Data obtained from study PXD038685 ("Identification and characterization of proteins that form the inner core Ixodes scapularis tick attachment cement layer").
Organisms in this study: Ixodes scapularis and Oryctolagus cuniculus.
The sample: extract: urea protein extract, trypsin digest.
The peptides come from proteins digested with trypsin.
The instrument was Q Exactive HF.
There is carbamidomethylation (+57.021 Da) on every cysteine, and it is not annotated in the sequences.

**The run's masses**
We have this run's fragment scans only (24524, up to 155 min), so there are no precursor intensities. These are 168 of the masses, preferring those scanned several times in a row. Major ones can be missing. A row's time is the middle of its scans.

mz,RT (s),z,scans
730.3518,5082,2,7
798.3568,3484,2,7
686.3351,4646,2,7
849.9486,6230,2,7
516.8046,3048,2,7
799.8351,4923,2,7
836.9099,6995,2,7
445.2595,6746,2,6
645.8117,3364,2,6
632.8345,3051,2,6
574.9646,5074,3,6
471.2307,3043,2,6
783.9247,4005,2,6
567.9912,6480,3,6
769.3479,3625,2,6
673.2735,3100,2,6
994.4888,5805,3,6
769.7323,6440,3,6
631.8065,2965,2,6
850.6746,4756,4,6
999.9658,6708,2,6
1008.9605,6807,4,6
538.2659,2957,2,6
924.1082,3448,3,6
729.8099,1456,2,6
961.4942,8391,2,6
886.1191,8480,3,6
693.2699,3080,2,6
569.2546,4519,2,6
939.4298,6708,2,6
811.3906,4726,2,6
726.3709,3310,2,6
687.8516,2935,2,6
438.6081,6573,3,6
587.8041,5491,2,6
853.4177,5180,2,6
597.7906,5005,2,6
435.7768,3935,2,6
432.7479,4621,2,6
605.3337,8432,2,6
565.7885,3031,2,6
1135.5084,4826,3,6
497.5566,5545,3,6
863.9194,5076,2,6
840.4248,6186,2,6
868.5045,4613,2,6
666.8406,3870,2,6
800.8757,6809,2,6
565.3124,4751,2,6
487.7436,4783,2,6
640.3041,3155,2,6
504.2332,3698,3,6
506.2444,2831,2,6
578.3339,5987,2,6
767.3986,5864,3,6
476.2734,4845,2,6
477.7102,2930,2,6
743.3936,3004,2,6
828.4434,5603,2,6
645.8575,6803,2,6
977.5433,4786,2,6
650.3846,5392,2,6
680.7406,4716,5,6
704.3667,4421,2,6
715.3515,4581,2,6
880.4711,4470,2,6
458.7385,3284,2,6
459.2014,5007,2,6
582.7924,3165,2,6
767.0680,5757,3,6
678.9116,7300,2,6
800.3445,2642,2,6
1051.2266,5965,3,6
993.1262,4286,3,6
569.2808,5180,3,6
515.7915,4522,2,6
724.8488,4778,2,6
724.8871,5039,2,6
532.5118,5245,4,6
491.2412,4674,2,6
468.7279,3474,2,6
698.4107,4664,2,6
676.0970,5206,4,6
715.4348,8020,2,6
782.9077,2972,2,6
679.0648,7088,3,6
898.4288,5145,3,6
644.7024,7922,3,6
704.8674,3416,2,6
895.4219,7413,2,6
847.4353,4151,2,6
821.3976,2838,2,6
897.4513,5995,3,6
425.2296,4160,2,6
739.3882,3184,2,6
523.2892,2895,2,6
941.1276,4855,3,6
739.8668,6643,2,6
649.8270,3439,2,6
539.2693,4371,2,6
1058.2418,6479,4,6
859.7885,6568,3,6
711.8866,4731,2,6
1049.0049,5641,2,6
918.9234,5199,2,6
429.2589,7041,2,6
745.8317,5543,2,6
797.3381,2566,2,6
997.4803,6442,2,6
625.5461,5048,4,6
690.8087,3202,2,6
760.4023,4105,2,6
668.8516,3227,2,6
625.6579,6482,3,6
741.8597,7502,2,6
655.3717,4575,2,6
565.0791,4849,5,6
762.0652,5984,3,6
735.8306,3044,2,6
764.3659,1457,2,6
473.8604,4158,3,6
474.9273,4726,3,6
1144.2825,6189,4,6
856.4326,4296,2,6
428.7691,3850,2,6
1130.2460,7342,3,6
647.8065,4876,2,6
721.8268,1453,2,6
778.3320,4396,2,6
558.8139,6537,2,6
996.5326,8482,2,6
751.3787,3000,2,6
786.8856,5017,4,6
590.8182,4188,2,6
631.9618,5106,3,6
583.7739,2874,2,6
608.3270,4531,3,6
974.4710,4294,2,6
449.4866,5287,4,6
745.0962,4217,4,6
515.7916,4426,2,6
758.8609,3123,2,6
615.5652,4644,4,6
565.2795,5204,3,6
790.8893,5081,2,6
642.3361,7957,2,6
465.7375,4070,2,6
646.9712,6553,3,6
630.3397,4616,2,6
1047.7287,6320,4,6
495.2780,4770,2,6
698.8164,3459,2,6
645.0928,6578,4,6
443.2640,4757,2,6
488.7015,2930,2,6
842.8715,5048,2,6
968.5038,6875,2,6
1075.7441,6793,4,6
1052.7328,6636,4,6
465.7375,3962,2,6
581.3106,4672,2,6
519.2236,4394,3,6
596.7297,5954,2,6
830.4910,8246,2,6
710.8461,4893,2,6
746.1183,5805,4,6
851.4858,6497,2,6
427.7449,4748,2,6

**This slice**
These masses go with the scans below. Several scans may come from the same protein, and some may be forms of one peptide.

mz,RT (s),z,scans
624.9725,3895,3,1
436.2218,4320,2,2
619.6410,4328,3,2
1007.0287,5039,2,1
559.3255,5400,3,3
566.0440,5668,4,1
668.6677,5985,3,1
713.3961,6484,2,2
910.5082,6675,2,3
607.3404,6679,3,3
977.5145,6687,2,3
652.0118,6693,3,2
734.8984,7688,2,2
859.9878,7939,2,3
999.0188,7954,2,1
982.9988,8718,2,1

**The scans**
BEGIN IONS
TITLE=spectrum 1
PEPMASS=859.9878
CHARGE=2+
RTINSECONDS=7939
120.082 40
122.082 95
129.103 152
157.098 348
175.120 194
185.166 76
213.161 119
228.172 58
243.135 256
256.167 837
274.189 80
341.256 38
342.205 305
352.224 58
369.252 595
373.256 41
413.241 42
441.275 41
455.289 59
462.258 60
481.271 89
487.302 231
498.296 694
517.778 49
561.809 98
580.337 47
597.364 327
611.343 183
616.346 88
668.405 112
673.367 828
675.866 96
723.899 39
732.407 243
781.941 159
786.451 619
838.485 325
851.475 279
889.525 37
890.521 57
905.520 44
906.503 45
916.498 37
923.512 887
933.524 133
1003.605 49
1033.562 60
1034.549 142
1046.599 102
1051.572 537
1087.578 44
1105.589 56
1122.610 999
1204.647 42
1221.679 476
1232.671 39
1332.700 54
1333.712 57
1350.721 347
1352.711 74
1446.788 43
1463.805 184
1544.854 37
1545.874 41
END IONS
Fragment matches:
175.120 y1
274.189 y2
373.256 y3
487.302 y4
616.346 y5
673.367 y6
786.451 y7
923.512 y8
462.258 y8^2
1051.572 y9
1122.610 y10
561.809 y10^2
1221.679 y11
611.343 y11^2
1350.721 y12
675.866 y12^2
1463.805 y13
732.407 y13^2
781.941 y14^2
157.098 b1
256.167 b2
369.252 b3
498.296 b4
597.364 b5
668.405 b6
933.524 b8
1046.599 b9
1232.671 b11
1544.854 b14
1033.562 y9-H2O
1034.549 y9-NH3
517.778 y9-NH3^2
1105.589 y10-NH3
1204.647 y11-NH3
1332.700 y12-H2O
1446.788 y13-NH3
723.899 y13-NH3^2
916.498 b8-NH3
129.103 a1
228.172 a2
341.256 a3
905.520 a8
851.475 precursor-NH3^2
185.166 int VL-CO
213.161 int VL
243.135 int LE
342.205 int VLE
413.241 int LEVA
441.275 int VLEV
1333.712 y12-H2O isotope
ID: (+43.01)-LVLEVAQHLGENVVR
Estimated probability: 75%
Protein: ATP synthase subunit beta (IscW_ISCW012509, B7QE46), if the peptide is right

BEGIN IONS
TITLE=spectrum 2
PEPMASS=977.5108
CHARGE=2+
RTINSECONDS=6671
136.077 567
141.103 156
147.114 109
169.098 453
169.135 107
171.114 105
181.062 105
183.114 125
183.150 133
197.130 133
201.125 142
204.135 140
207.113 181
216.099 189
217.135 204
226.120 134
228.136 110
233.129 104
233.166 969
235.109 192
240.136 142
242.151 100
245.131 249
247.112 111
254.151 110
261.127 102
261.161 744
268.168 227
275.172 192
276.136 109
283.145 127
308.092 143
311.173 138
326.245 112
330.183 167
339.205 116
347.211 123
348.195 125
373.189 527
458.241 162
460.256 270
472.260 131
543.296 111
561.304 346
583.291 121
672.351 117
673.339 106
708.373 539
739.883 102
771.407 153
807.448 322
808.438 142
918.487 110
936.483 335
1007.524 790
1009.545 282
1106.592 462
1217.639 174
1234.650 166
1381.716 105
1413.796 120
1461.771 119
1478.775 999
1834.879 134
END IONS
Fragment matches:
147.114 y1
204.135 y2
275.172 y3
460.256 y5
561.304 y6
708.373 y7
807.448 y8
936.483 y9
1007.524 y10
1106.592 y11
1234.650 y12
1381.716 y13
1478.775 y14
739.883 y14^2
261.161 b2
348.195 b3
543.296 y6-H2O
1217.639 y12-NH3
330.183 b3-H2O
458.241 b4-H2O
233.166 a2
171.114 int VA
183.114 int LS-H2O
201.125 int LS
216.099 int SQ
217.135 int PF-CO
226.120 int QP
228.136 int QV
245.131 int PF
276.136 int FQ
373.189 int QPF
472.260 int PFQV
ID: FLSQPFQVAEVFTGQAGK
Estimated probability: 99%
Protein: ATP synthase subunit beta (IscW_ISCW012509, B7QE46)

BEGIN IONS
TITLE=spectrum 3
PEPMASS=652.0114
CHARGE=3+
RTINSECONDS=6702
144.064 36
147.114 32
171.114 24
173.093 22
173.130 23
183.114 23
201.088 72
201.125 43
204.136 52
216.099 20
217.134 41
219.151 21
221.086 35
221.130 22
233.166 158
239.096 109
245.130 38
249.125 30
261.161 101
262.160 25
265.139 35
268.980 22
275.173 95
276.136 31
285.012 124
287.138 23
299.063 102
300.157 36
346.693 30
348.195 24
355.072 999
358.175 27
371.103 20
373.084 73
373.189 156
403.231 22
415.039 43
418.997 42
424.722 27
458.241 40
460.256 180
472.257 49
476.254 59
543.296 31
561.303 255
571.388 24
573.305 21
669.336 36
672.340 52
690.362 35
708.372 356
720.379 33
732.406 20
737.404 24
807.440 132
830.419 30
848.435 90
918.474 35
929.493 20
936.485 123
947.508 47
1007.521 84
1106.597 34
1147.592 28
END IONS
The same neutral mass as scan 2, at another charge. Shared peaks include that scan's y3, y5, y6, y7, y8, y9, y10 and y11.
Fragment matches:
147.114 y1
204.136 y2
275.173 y3
403.231 y4
460.256 y5
561.303 y6
708.372 y7
807.440 y8
936.485 y9
1007.521 y10
1106.597 y11
261.161 b2
348.195 b3
476.254 b4
573.305 b5
720.379 b6
848.435 b7
947.508 b8
1147.592 b10
543.296 y6-H2O
690.362 y7-H2O
918.474 y9-H2O
458.241 b4-H2O
830.419 b7-H2O
929.493 b8-H2O
233.166 a2
171.114 int VA
173.093 int AE-CO
173.130 int LS-CO
183.114 int LS-H2O
201.088 int AE
201.125 int LS
216.099 int SQ
217.134 int PF-CO
221.130 int FT-CO
245.130 int PF
249.125 int FT
276.136 int FQ
287.138 int TGQ
300.157 int VAE
358.175 int TGQA
373.189 int QPF
472.257 int PFQV
672.340 int PFQVAE
ID: FLSQPFQVAEVFTGQAGK
Estimated probability: 99%
Protein: ATP synthase subunit beta (IscW_ISCW012509, B7QE46)

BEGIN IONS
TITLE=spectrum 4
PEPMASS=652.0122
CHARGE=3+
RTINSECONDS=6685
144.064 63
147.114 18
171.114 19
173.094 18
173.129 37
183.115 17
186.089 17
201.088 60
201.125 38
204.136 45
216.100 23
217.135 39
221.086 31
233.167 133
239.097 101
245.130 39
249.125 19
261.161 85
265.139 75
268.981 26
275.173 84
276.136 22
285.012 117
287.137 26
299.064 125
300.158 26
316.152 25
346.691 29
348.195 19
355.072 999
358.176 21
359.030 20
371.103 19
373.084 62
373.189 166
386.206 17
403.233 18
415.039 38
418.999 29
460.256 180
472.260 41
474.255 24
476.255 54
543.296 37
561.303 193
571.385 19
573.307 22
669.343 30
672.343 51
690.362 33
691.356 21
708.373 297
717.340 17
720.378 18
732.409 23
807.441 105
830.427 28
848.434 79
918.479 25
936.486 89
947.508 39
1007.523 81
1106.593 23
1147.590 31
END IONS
Same precursor as scan 3 and at about the same time. Shared peaks include that scan's y4, y5, y6, y7, y8, y9, y10 and y11.
Fragment matches:
147.114 y1
204.136 y2
275.173 y3
403.233 y4
460.256 y5
561.303 y6
708.373 y7
807.441 y8
936.486 y9
1007.523 y10
1106.593 y11
261.161 b2
348.195 b3
476.255 b4
573.307 b5
720.378 b6
848.434 b7
947.508 b8
1147.590 b10
386.206 y4-NH3
543.296 y6-H2O
690.362 y7-H2O
918.479 y9-H2O
830.427 b7-H2O
233.167 a2
171.114 int VA
173.094 int AE-CO
173.129 int LS-CO
183.115 int LS-H2O
186.089 int GQ
201.088 int AE
201.125 int LS
216.100 int SQ
217.135 int PF-CO
245.130 int PF
249.125 int FT
276.136 int FQ
287.137 int TGQ
300.158 int VAE
358.176 int TGQA
373.189 int QPF
472.260 int PFQV
672.343 int PFQVAE
ID: FLSQPFQVAEVFTGQAGK
Estimated probability: 99%
Protein: ATP synthase subunit beta (IscW_ISCW012509, B7QE46)

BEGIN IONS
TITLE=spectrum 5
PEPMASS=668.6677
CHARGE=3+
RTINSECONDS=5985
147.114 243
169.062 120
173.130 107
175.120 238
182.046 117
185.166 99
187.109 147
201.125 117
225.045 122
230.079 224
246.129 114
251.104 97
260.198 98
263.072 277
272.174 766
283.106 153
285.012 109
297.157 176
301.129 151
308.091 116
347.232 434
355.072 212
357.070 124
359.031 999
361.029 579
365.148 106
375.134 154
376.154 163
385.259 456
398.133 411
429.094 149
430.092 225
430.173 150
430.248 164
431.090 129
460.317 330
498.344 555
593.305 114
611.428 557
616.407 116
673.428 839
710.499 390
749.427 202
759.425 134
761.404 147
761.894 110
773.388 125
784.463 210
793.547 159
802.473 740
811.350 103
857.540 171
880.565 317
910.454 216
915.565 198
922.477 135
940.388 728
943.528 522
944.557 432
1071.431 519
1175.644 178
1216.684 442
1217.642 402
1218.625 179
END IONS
Fragment matches:
147.114 y1
260.198 y2
347.232 y3
460.317 y4
616.407 y6
673.428 y7
802.473 y8
915.565 y9
1175.644 y11
784.463 y8-H2O
169.062 b2-H2O
283.106 b3-H2O
398.133 b4-H2O
811.350 b7-H2O
940.388 b8-H2O
1071.431 b9-H2O
430.173 int YHE
ID: EGNDLYHEMIEGGVISLK
Estimated probability: 99%
Protein: ATP synthase subunit beta (IscW_ISCW012509, B7QE46)

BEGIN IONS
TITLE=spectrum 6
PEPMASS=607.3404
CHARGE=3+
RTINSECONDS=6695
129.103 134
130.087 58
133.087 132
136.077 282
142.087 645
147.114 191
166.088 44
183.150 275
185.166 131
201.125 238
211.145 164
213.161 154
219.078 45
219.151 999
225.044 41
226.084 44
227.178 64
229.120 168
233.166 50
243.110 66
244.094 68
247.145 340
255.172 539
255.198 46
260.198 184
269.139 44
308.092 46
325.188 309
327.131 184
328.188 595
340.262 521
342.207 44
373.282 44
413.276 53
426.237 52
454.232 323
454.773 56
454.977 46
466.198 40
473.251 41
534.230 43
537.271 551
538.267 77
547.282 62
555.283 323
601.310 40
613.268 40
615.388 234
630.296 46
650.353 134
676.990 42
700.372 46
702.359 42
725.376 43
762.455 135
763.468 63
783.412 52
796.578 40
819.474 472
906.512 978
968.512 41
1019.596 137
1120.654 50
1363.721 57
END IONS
Fragment matches:
147.114 y1
260.198 y2
373.282 y3
615.388 y5
762.455 y6
819.474 y7
906.512 y8
1019.596 y9
1120.654 y10
1363.721 y12
247.145 b2
700.372 b6
129.103 y1-H2O
130.087 y1-NH3
783.412 b7-H2O
219.151 a2
325.188 int PIN
454.232 int PINE
555.283 int PINET
ID: FVPINETISGFNQILK
Estimated probability: 99%
Protein: ATP synthase subunit beta (IscW_ISCW012509, B7QE46)

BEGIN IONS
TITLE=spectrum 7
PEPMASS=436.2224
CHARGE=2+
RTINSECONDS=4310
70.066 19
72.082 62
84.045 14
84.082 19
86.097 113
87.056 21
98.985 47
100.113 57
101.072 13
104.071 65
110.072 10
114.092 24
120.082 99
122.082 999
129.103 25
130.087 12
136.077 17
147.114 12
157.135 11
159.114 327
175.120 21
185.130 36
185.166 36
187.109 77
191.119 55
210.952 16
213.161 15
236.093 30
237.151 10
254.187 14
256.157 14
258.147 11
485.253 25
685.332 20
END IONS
Fragment matches: none made
ID: unidentified

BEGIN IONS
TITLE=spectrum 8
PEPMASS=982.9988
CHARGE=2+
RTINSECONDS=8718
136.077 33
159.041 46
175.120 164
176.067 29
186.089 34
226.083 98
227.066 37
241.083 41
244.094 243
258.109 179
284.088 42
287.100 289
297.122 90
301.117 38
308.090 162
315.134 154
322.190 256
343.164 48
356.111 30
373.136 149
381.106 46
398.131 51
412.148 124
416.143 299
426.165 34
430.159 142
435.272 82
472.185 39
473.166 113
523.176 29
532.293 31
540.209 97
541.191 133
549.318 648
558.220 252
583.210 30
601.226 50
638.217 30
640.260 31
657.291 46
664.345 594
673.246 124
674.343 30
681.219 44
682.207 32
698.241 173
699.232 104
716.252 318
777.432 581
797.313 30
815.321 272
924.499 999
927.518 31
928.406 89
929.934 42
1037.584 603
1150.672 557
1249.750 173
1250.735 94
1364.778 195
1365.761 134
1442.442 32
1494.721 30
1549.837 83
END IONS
Fragment matches:
175.120 y1
322.190 y2
435.272 y3
549.318 y4
664.345 y5
777.432 y6
924.499 y7
1037.584 y8
1150.672 y9
1364.778 y11
1549.837 y13
159.041 b1
287.100 b2
416.143 b3
473.166 b4
601.226 b5
716.252 b6
815.321 b7
928.406 b8
532.293 y4-NH3
398.131 b3-H2O
583.210 b5-H2O
698.241 b6-H2O
699.232 b6-NH3
797.313 b7-H2O
186.089 int GQ
244.094 int QD
258.109 int QE
297.122 int QEG-H2O
301.117 int GQD
315.134 int QEG
343.164 int QDV
430.159 int EGQD
ID: (+43.01)-DQEGQDVLLFIDNIFR
Estimated probability: 65%
Protein: ATP synthase subunit beta (IscW_ISCW012509, B7QE46), if the peptide is right

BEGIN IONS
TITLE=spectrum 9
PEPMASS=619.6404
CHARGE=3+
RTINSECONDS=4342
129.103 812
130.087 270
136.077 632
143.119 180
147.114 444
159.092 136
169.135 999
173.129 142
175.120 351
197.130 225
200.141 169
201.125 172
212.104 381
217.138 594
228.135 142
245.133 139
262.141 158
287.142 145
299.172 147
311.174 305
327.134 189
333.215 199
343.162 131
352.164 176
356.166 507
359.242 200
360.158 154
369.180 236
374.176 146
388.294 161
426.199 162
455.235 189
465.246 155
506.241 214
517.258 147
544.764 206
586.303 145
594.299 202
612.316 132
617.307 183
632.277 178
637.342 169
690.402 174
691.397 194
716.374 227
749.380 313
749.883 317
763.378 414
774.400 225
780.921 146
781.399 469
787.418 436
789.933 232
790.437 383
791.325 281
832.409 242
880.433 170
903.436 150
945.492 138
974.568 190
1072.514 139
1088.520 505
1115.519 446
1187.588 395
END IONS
Fragment matches:
175.120 y1
359.242 y3
637.342 y5
774.400 y6
903.436 y7
1088.520 y9
544.764 y9^2
1187.588 y10
594.299 y10^2
749.380 y13^2
245.133 b2
360.158 b3
217.138 a2
311.174 int PNV
327.134 int DPN
426.199 int DPNV
136.077 Y immonium
749.883 y13^2 isotope
ID: IMDPNVVGQEHYDIAR
Estimated probability: 99%
Protein: ATP synthase subunit beta (IscW_ISCW012509, B7QE46)

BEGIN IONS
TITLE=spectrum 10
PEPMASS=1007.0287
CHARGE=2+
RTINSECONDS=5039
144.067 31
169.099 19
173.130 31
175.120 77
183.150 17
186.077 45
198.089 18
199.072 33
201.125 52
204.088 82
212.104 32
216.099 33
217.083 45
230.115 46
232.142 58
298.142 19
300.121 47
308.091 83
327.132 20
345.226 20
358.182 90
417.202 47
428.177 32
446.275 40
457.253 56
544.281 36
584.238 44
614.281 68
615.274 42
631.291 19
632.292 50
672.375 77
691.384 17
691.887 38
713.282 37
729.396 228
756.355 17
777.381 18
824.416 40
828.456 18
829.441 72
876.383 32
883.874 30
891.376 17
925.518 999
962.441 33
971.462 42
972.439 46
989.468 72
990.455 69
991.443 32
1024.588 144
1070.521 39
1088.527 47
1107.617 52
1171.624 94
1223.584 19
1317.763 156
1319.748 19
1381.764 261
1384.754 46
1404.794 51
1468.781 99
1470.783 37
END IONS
Fragment matches:
175.120 y1
232.142 y2
345.226 y3
446.275 y4
672.375 y6
729.396 y7
828.456 y8
925.518 y9
1024.588 y10
1171.624 y11
1381.764 y13
691.384 y13^2
1468.781 y14
201.125 b2
417.202 b4
632.292 b6
989.468 b9
1088.527 b10
1107.617 y11-CH4SO
1317.763 y13-CH4SO
1404.794 y14-CH4SO
298.142 b3-H2O
614.281 b6-H2O
824.416 b8-H2O
971.462 b9-H2O
972.439 b9-NH3
1070.521 b10-H2O
173.130 a2
198.089 int QS-H2O
199.072 int TD-H2O
212.104 int TQ-H2O
216.099 int QS
217.083 int TD
230.115 int TQ
358.182 int PIM(+15.99)
457.253 int PIM(+15.99)V
ID: VTDTQSPIM(+15.99)VPVGPETLGR
Estimated probability: 99%
Protein: ATP synthase subunit beta (IscW_ISCW012509, B7QE46)

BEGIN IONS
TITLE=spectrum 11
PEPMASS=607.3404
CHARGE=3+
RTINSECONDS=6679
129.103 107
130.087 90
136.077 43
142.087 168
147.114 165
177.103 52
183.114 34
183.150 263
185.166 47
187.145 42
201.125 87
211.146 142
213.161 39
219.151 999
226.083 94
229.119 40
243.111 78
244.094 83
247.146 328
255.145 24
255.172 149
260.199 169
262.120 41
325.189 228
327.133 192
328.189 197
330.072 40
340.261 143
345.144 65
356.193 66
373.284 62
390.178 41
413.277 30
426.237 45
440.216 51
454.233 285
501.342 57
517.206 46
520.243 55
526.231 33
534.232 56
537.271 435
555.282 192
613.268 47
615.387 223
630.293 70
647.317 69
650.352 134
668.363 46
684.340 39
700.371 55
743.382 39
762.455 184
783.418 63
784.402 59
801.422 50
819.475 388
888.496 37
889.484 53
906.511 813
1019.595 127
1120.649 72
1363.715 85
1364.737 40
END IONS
The same precursor as scan 6 and at about the same time. The peaks in common include scan 6's y2, y3, y5, y6, y7, y8, y9 and y10.
Fragment matches:
147.114 y1
260.199 y2
373.284 y3
187.145 y3^2
501.342 y4
615.387 y5
762.455 y6
819.475 y7
906.511 y8
1019.595 y9
1120.649 y10
247.146 b2
700.371 b6
801.422 b7
129.103 y1-H2O
130.087 y1-NH3
888.496 y8-H2O
889.484 y8-NH3
219.151 a2
183.114 int IS-H2O
183.150 int PI-CO
201.125 int IS
211.146 int PI
226.083 int NE-H2O
243.111 int NQ
244.094 int NE
262.120 int FN
325.189 int PIN
327.133 int NET-H2O
345.144 int NET
356.193 int NQI
390.178 int FNQ
454.233 int PINE
555.282 int PINET
668.363 int PINETI
ID: FVPINETISGFNQILK
Estimated probability: 99%
Protein: ATP synthase subunit beta (IscW_ISCW012509, B7QE46)

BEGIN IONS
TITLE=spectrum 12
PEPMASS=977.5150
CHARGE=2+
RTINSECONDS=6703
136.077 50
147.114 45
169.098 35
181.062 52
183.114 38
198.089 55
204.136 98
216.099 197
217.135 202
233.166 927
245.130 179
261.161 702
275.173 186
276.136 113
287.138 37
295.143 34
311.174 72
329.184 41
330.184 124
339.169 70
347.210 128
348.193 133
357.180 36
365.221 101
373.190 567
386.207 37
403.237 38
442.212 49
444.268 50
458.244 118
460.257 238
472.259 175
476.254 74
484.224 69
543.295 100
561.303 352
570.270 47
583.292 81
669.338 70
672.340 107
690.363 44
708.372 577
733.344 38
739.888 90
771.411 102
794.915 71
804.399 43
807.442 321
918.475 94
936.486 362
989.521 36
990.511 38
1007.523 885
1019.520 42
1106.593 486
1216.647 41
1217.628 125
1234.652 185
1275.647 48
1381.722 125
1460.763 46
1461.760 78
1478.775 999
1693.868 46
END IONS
The same neutral mass as scan 4, at another charge and at about the same time. Recurring here: that scan's y4, y5, y6, y7, y8, y9, y10 and y11.
Fragment matches:
147.114 y1
204.136 y2
275.173 y3
403.237 y4
460.257 y5
561.303 y6
708.372 y7
807.442 y8
936.486 y9
1007.523 y10
1106.593 y11
1234.652 y12
1381.722 y13
1478.775 y14
739.888 y14^2
1693.868 y16
261.161 b2
348.193 b3
476.254 b4
386.207 y4-NH3
543.295 y6-H2O
690.363 y7-H2O
918.475 y9-H2O
989.521 y10-H2O
1216.647 y12-H2O
1217.628 y12-NH3
1460.763 y14-H2O
1461.760 y14-NH3
794.915 y15-H2O^2
330.184 b3-H2O
458.244 b4-H2O
233.166 a2
198.089 int SQ-H2O
216.099 int SQ
217.135 int PF-CO
245.130 int PF
276.136 int FQ
287.138 int TGQ
311.174 int LSQ-H2O
329.184 int LSQ
373.190 int QPF
472.259 int PFQV
672.340 int PFQVAE
ID: FLSQPFQVAEVFTGQAGK
Estimated probability: 99%
Protein: ATP synthase subunit beta (IscW_ISCW012509, B7QE46)

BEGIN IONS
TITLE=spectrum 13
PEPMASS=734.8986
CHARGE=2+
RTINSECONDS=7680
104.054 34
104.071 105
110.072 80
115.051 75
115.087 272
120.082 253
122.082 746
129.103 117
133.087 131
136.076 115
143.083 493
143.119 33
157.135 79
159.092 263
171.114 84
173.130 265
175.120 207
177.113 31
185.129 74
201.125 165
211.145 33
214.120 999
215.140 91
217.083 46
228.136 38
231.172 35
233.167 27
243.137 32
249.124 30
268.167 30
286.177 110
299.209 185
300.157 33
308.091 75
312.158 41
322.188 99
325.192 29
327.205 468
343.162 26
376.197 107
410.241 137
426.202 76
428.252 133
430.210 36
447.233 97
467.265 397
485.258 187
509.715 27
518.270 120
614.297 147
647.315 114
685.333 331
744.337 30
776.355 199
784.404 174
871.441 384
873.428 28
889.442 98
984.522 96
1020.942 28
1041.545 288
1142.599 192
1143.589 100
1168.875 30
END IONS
Fragment matches:
175.120 y1
322.188 y2
485.258 y3
614.297 y4
685.333 y5
784.404 y6
871.441 y7
984.522 y8
1041.545 y9
1142.599 y10
143.083 b1
214.120 b2
327.205 b3
428.252 b4
410.241 b4-H2O
467.265 b5-H2O
115.087 a1
299.209 a3
143.119 int GL-CO
157.135 int AL-CO
171.114 int GL
173.130 int LS-CO
185.129 int AL
201.125 int LS
215.140 int LT
268.167 int ALT-H2O
286.177 int ALT
300.157 int VAE
120.082 F immonium
136.076 Y immonium
ID: (+43.01)-VALTGLSVAEYFR
Estimated probability: 90%
Protein: ATP synthase subunit beta (IscW_ISCW012509, B7QE46)

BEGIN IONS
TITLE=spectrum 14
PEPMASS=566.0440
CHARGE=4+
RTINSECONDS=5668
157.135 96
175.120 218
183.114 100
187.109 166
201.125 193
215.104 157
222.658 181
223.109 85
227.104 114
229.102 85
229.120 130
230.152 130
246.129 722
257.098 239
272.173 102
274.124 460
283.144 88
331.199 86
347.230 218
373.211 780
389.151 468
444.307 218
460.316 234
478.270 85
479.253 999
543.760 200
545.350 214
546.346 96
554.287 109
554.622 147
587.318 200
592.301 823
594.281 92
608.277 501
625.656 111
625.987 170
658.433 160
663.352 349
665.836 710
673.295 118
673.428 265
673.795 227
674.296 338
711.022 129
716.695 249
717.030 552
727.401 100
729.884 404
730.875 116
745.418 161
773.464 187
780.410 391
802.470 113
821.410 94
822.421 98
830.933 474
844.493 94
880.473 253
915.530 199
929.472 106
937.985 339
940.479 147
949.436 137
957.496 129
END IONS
Relative to scan 5, this peptide measures about 257.17 Da heavier. Shared peaks include scan 5's y3, y4, y7 and y8.
Fragment matches:
347.230 y3
460.316 y4
673.428 y7
802.470 y8
937.985 y17^2
625.656 y17^3
673.295 b6
949.436 b8
543.760 b9^2
608.277 b10^2
673.795 b11^2
729.884 y13-NH3^2
929.472 y17-NH3^2
625.987 y17^3 isotope
674.296 b11^2 isotope
ID: TREGNDLYHEMIEGGVISLK
Estimated probability: 90%
Protein: ATP synthase subunit beta (IscW_ISCW012509, B7QE46)

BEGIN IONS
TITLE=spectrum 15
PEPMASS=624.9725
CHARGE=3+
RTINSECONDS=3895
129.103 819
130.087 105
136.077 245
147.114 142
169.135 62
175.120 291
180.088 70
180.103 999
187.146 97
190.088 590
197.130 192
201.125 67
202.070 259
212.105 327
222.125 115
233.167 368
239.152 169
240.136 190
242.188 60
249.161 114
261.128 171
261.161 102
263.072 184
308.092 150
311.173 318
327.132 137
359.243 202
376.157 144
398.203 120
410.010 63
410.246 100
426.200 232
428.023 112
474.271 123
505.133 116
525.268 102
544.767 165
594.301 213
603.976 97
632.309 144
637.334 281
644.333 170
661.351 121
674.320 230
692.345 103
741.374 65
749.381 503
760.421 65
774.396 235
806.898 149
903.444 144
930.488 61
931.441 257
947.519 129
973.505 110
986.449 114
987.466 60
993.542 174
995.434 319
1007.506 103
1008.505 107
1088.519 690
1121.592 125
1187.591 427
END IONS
Relative to scan 9, this peptide measures about 16.00 Da heavier. Recurring here: that scan's y5, y6, y7, y9, y9^2, y10, y10^2 and y13^2. Shifted by that mass: scan 9's b2 to 261.128, b3 to 376.157.
Fragment matches:
175.120 y1
359.243 y3
474.271 y4
637.334 y5
774.396 y6
903.444 y7
1088.519 y9
544.767 y9^2
1187.591 y10
594.301 y10^2
749.381 y13^2
806.898 y14^2
261.128 b2
376.157 b3
692.345 y12-NH3^2
197.130 b2-CH4SO
311.173 int PNV
327.132 int DPN
410.246 int PNVV
426.200 int DPNV
136.077 Y immonium
ID: IM(+15.99)DPNVVGQEHYDIAR
Estimated probability: 99%
Protein: ATP synthase subunit beta (IscW_ISCW012509, B7QE46)

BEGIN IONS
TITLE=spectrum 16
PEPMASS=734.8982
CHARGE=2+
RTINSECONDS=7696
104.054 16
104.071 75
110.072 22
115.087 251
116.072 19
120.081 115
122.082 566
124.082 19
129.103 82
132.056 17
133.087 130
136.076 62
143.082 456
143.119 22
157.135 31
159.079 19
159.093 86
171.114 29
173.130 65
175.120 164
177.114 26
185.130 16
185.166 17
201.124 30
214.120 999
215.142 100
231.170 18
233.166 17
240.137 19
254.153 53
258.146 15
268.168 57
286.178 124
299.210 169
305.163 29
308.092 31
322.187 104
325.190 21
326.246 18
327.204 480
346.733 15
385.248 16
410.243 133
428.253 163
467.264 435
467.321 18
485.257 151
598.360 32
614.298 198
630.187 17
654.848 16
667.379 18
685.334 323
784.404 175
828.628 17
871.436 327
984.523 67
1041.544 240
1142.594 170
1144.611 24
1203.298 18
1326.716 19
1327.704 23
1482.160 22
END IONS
Same precursor as scan 13 and at about the same time. The peaks in common include that scan's y2, y3, y4, y5, y6, y7, y9 and y10.
Fragment matches:
175.120 y1
322.187 y2
485.257 y3
614.298 y4
685.334 y5
784.404 y6
871.436 y7
1041.544 y9
1142.594 y10
1326.716 y12
143.082 b1
214.120 b2
327.204 b3
428.253 b4
598.360 b6
305.163 y2-NH3
410.243 b4-H2O
467.264 b5-H2O
667.379 b7-H2O
115.087 a1
299.210 a3
143.119 int GL-CO
157.135 int AL-CO
171.114 int GL
173.130 int LS-CO
185.130 int AL
201.124 int LS
215.142 int LT
240.137 int GLS-H2O
258.146 int GLS
268.168 int ALT-H2O
286.178 int ALT
385.248 int LTGL
120.081 F immonium
136.076 Y immonium
ID: (+43.01)-VALTGLSVAEYFR
Estimated probability: 90%
Protein: ATP synthase subunit beta (IscW_ISCW012509, B7QE46)

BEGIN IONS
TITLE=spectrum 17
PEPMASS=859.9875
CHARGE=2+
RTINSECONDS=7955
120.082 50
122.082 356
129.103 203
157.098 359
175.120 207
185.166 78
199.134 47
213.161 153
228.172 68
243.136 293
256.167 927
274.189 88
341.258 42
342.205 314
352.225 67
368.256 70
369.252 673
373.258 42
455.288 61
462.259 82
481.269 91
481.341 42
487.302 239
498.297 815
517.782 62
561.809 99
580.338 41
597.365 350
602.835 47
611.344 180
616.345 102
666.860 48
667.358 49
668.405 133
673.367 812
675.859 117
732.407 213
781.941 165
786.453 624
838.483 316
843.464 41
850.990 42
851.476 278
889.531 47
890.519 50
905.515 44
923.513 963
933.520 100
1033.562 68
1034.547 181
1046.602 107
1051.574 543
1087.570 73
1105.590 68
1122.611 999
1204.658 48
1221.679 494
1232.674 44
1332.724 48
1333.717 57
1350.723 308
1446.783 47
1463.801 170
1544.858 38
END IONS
Fragment matches:
175.120 y1
274.189 y2
373.258 y3
487.302 y4
616.345 y5
673.367 y6
786.453 y7
923.513 y8
462.259 y8^2
1051.574 y9
1122.611 y10
561.809 y10^2
1221.679 y11
611.344 y11^2
1350.723 y12
675.859 y12^2
1463.801 y13
732.407 y13^2
781.941 y14^2
157.098 b1
256.167 b2
369.252 b3
498.297 b4
597.365 b5
668.405 b6
933.520 b8
1046.602 b9
1232.674 b11
1544.858 b14
1033.562 y9-H2O
1034.547 y9-NH3
1105.590 y10-NH3
1204.658 y11-NH3
602.835 y11-NH3^2
666.860 y12-H2O^2
1446.783 y13-NH3
129.103 a1
228.172 a2
341.258 a3
851.476 precursor-NH3^2
185.166 int VL-CO
213.161 int VL
243.136 int LE
342.205 int VLE
667.358 y12-H2O^2 isotope
ID: (+43.01)-LVLEVAQHLGENVVR
Estimated probability: 90%
Protein: ATP synthase subunit beta (IscW_ISCW012509, B7QE46)

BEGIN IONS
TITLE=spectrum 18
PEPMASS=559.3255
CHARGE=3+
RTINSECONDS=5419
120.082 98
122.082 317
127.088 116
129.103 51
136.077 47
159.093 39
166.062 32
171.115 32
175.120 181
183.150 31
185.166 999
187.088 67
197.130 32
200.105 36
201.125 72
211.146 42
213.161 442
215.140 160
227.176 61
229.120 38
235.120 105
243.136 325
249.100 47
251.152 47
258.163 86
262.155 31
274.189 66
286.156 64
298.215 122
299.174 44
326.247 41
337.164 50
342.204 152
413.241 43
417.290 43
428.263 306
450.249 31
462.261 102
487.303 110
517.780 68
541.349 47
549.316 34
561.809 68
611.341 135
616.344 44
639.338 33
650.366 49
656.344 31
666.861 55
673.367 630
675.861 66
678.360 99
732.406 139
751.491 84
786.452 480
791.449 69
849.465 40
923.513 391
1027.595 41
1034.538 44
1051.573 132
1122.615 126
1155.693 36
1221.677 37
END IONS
Against scan 17, this peptide measures about 43.01 Da lighter. The peaks in common include that scan's y8^2, y9, y10, y10^2, y11, y11^2, y12^2 and y13^2. Shifted by that mass: that scan's b2 to 213.161, b3 to 326.247.
Fragment matches:
175.120 y1
274.189 y2
487.303 y4
616.344 y5
673.367 y6
786.452 y7
923.513 y8
462.261 y8^2
1051.573 y9
1122.615 y10
561.809 y10^2
1221.677 y11
611.341 y11^2
675.861 y12^2
732.406 y13^2
213.161 b2
326.247 b3
656.344 y6-NH3
1034.538 y9-NH3
517.780 y9-NH3^2
666.861 y12-H2O^2
185.166 a2
171.115 int VA
200.105 int AQ
201.125 int EV-CO
215.140 int LE-CO
229.120 int EV
243.136 int LE
251.152 int HL
299.174 int VAQ
337.164 int AQH
342.204 int VLE
413.241 int LEVA
450.249 int AQHL
ID: LVLEVAQHLGENVVR
Estimated probability: 99%
Protein: ATP synthase subunit beta (IscW_ISCW012509, B7QE46)

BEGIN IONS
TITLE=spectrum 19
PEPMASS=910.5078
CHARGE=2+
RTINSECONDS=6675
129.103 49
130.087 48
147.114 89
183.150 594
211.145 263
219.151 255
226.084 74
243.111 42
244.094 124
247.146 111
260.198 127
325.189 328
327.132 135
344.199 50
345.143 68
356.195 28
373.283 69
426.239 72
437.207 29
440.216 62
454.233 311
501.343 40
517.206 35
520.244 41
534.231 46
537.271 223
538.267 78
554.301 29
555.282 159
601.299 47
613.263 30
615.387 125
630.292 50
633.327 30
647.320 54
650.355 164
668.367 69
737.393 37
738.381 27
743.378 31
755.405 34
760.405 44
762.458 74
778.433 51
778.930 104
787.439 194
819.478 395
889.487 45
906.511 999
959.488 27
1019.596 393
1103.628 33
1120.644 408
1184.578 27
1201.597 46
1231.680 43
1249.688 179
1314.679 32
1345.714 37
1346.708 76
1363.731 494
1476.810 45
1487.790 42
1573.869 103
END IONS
Same neutral mass as scan 6, in a different charge state and at about the same time. Shared peaks include scan 6's y3, y5, y6, y7, y8, y9, y10 and y12.
Fragment matches:
147.114 y1
260.198 y2
373.283 y3
501.343 y4
615.387 y5
762.458 y6
819.478 y7
906.511 y8
1019.596 y9
1120.644 y10
1249.688 y11
1363.731 y12
1476.810 y13
1573.869 y14
787.439 y14^2
247.146 b2
344.199 b3
129.103 y1-H2O
130.087 y1-NH3
889.487 y8-NH3
1231.680 y11-H2O
1345.714 y12-H2O
1346.708 y12-NH3
778.433 y14-H2O^2
778.930 y14-NH3^2
554.301 b5-NH3
219.151 a2
183.150 int PI-CO
211.145 int PI
226.084 int NE-H2O
243.111 int NQ
244.094 int NE
325.189 int PIN
327.132 int NET-H2O
345.143 int NET
356.195 int NQI
454.233 int PINE
555.282 int PINET
668.367 int PINETI
ID: FVPINETISGFNQILK
Estimated probability: 99%
Protein: ATP synthase subunit beta (IscW_ISCW012509, B7QE46)

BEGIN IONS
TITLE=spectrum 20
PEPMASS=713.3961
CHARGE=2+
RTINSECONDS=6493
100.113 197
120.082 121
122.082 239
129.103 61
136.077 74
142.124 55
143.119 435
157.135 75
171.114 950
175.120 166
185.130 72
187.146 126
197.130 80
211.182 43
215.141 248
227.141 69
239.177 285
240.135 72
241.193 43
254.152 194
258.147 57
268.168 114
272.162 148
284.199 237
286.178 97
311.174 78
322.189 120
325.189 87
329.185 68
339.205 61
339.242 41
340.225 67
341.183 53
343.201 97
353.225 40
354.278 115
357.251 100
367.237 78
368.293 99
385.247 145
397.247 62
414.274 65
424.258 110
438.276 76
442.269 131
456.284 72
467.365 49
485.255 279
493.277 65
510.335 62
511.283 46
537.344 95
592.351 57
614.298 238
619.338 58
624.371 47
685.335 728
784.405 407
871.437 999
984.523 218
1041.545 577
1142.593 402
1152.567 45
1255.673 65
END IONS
Compared with scan 16, the neutral mass is about 43.00 Da lighter. Recurring here: that scan's y2, y3, y4, y5, y6, y7, y9 and y10. Shifted by that mass: that scan's b2 to 171.114, b3 to 284.199, b4 to 385.247.
Fragment matches:
175.120 y1
322.189 y2
485.255 y3
614.298 y4
685.335 y5
784.405 y6
871.437 y7
984.523 y8
1041.545 y9
1142.593 y10
1255.673 y11
171.114 b2
284.199 b3
385.247 b4
442.269 b5
619.338 y11-H2O^2
367.237 b4-H2O
424.258 b5-H2O
537.344 b6-H2O
624.371 b7-H2O
143.119 a2
357.251 a4
414.274 a5
157.135 int AL-CO
185.130 int AL
187.146 int LT-CO
197.130 int LT-H2O
215.141 int LT
240.135 int GLS-H2O
254.152 int LTG-H2O
258.147 int GLS
268.168 int ALT-H2O
272.162 int LTG
286.178 int ALT
343.201 int ALTG
120.082 F immonium
136.077 Y immonium
ID: VALTGLSVAEYFR
Estimated probability: 99%
Protein: ATP synthase subunit beta (IscW_ISCW012509, B7QE46)

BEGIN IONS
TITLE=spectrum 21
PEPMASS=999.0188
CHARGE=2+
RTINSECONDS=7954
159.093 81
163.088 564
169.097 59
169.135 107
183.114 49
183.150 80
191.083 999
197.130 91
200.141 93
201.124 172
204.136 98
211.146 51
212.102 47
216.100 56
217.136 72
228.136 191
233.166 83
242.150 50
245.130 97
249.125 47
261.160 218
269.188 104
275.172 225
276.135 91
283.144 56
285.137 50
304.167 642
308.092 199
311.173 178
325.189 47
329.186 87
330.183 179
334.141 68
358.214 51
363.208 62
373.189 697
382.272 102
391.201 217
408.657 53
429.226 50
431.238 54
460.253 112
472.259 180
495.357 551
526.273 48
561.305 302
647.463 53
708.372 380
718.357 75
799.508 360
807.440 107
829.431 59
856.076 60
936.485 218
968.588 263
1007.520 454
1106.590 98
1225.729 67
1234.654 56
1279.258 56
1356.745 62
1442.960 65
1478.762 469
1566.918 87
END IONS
Relative to scan 12, the neutral mass is about 43.01 Da heavier. Recurring here: that scan's y6, y7, y8, y9, y10, y11, y12 and y14. Shifted by that mass: that scan's b2 to 304.167, b3 to 391.201.
Fragment matches:
204.136 y2
275.172 y3
460.253 y5
561.305 y6
708.372 y7
807.440 y8
936.485 y9
1007.520 y10
1106.590 y11
1234.654 y12
1478.762 y14
191.083 b1
304.167 b2
391.201 b3
373.189 b3-H2O
163.088 a1
363.208 a3
183.114 int LS-H2O
200.141 int QV-CO
201.124 int LS
216.100 int SQ
217.136 int PF-CO
228.136 int QV
245.130 int PF
249.125 int FT
276.135 int FQ
311.173 int LSQ-H2O
329.186 int LSQ
472.259 int PFQV
ID: (+43.01)-FLSQPFQVAEVFTGQAGK
Estimated probability: 90%
Protein: ATP synthase subunit beta (IscW_ISCW012509, B7QE46)

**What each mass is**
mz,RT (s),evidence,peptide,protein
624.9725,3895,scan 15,IM(+15.99)DPNVVGQEHYDIAR,ATP synthase subunit beta (B7QE46)
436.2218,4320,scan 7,no label,-
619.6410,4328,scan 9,IMDPNVVGQEHYDIAR,ATP synthase subunit beta (B7QE46)
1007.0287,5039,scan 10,VTDTQSPIM(+15.99)VPVGPETLGR,ATP synthase subunit beta (B7QE46)
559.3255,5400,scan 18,LVLEVAQHLGENVVR,ATP synthase subunit beta (B7QE46)
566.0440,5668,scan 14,TREGNDLYHEMIEGGVISLK,ATP synthase subunit beta (B7QE46)
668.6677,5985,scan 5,EGNDLYHEMIEGGVISLK,ATP synthase subunit beta (B7QE46)
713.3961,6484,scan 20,VALTGLSVAEYFR,ATP synthase subunit beta (B7QE46)
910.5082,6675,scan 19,FVPINETISGFNQILK,ATP synthase subunit beta (B7QE46)
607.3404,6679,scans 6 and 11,FVPINETISGFNQILK,ATP synthase subunit beta (B7QE46)
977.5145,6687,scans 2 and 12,FLSQPFQVAEVFTGQAGK,ATP synthase subunit beta (B7QE46)
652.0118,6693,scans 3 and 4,FLSQPFQVAEVFTGQAGK,ATP synthase subunit beta (B7QE46)
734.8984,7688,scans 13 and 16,(+43.01)-VALTGLSVAEYFR,ATP synthase subunit beta (B7QE46)
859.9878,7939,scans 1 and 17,(+43.01)-LVLEVAQHLGENVVR,ATP synthase subunit beta (B7QE46)
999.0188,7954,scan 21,(+43.01)-FLSQPFQVAEVFTGQAGK,ATP synthase subunit beta (B7QE46)
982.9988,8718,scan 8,(+43.01)-DQEGQDVLLFIDNIFR (uncertain),"ATP synthase subunit beta (B7QE46), if the peptide is right"

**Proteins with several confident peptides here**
- Scans 2, 3, 4, 5, 6, 9, 10, 11, 12, 13, 14, 15, 16, 17, 18, 19, 20 and 21: 8 peptides of ATP synthase subunit beta (IscW_ISCW012509, B7QE46). These scans cover residues 130-144, 160-178, 275-294, 317-329, 442-457 and 498-531 of its 563 residues. Scans 1 and 8 may belong here too.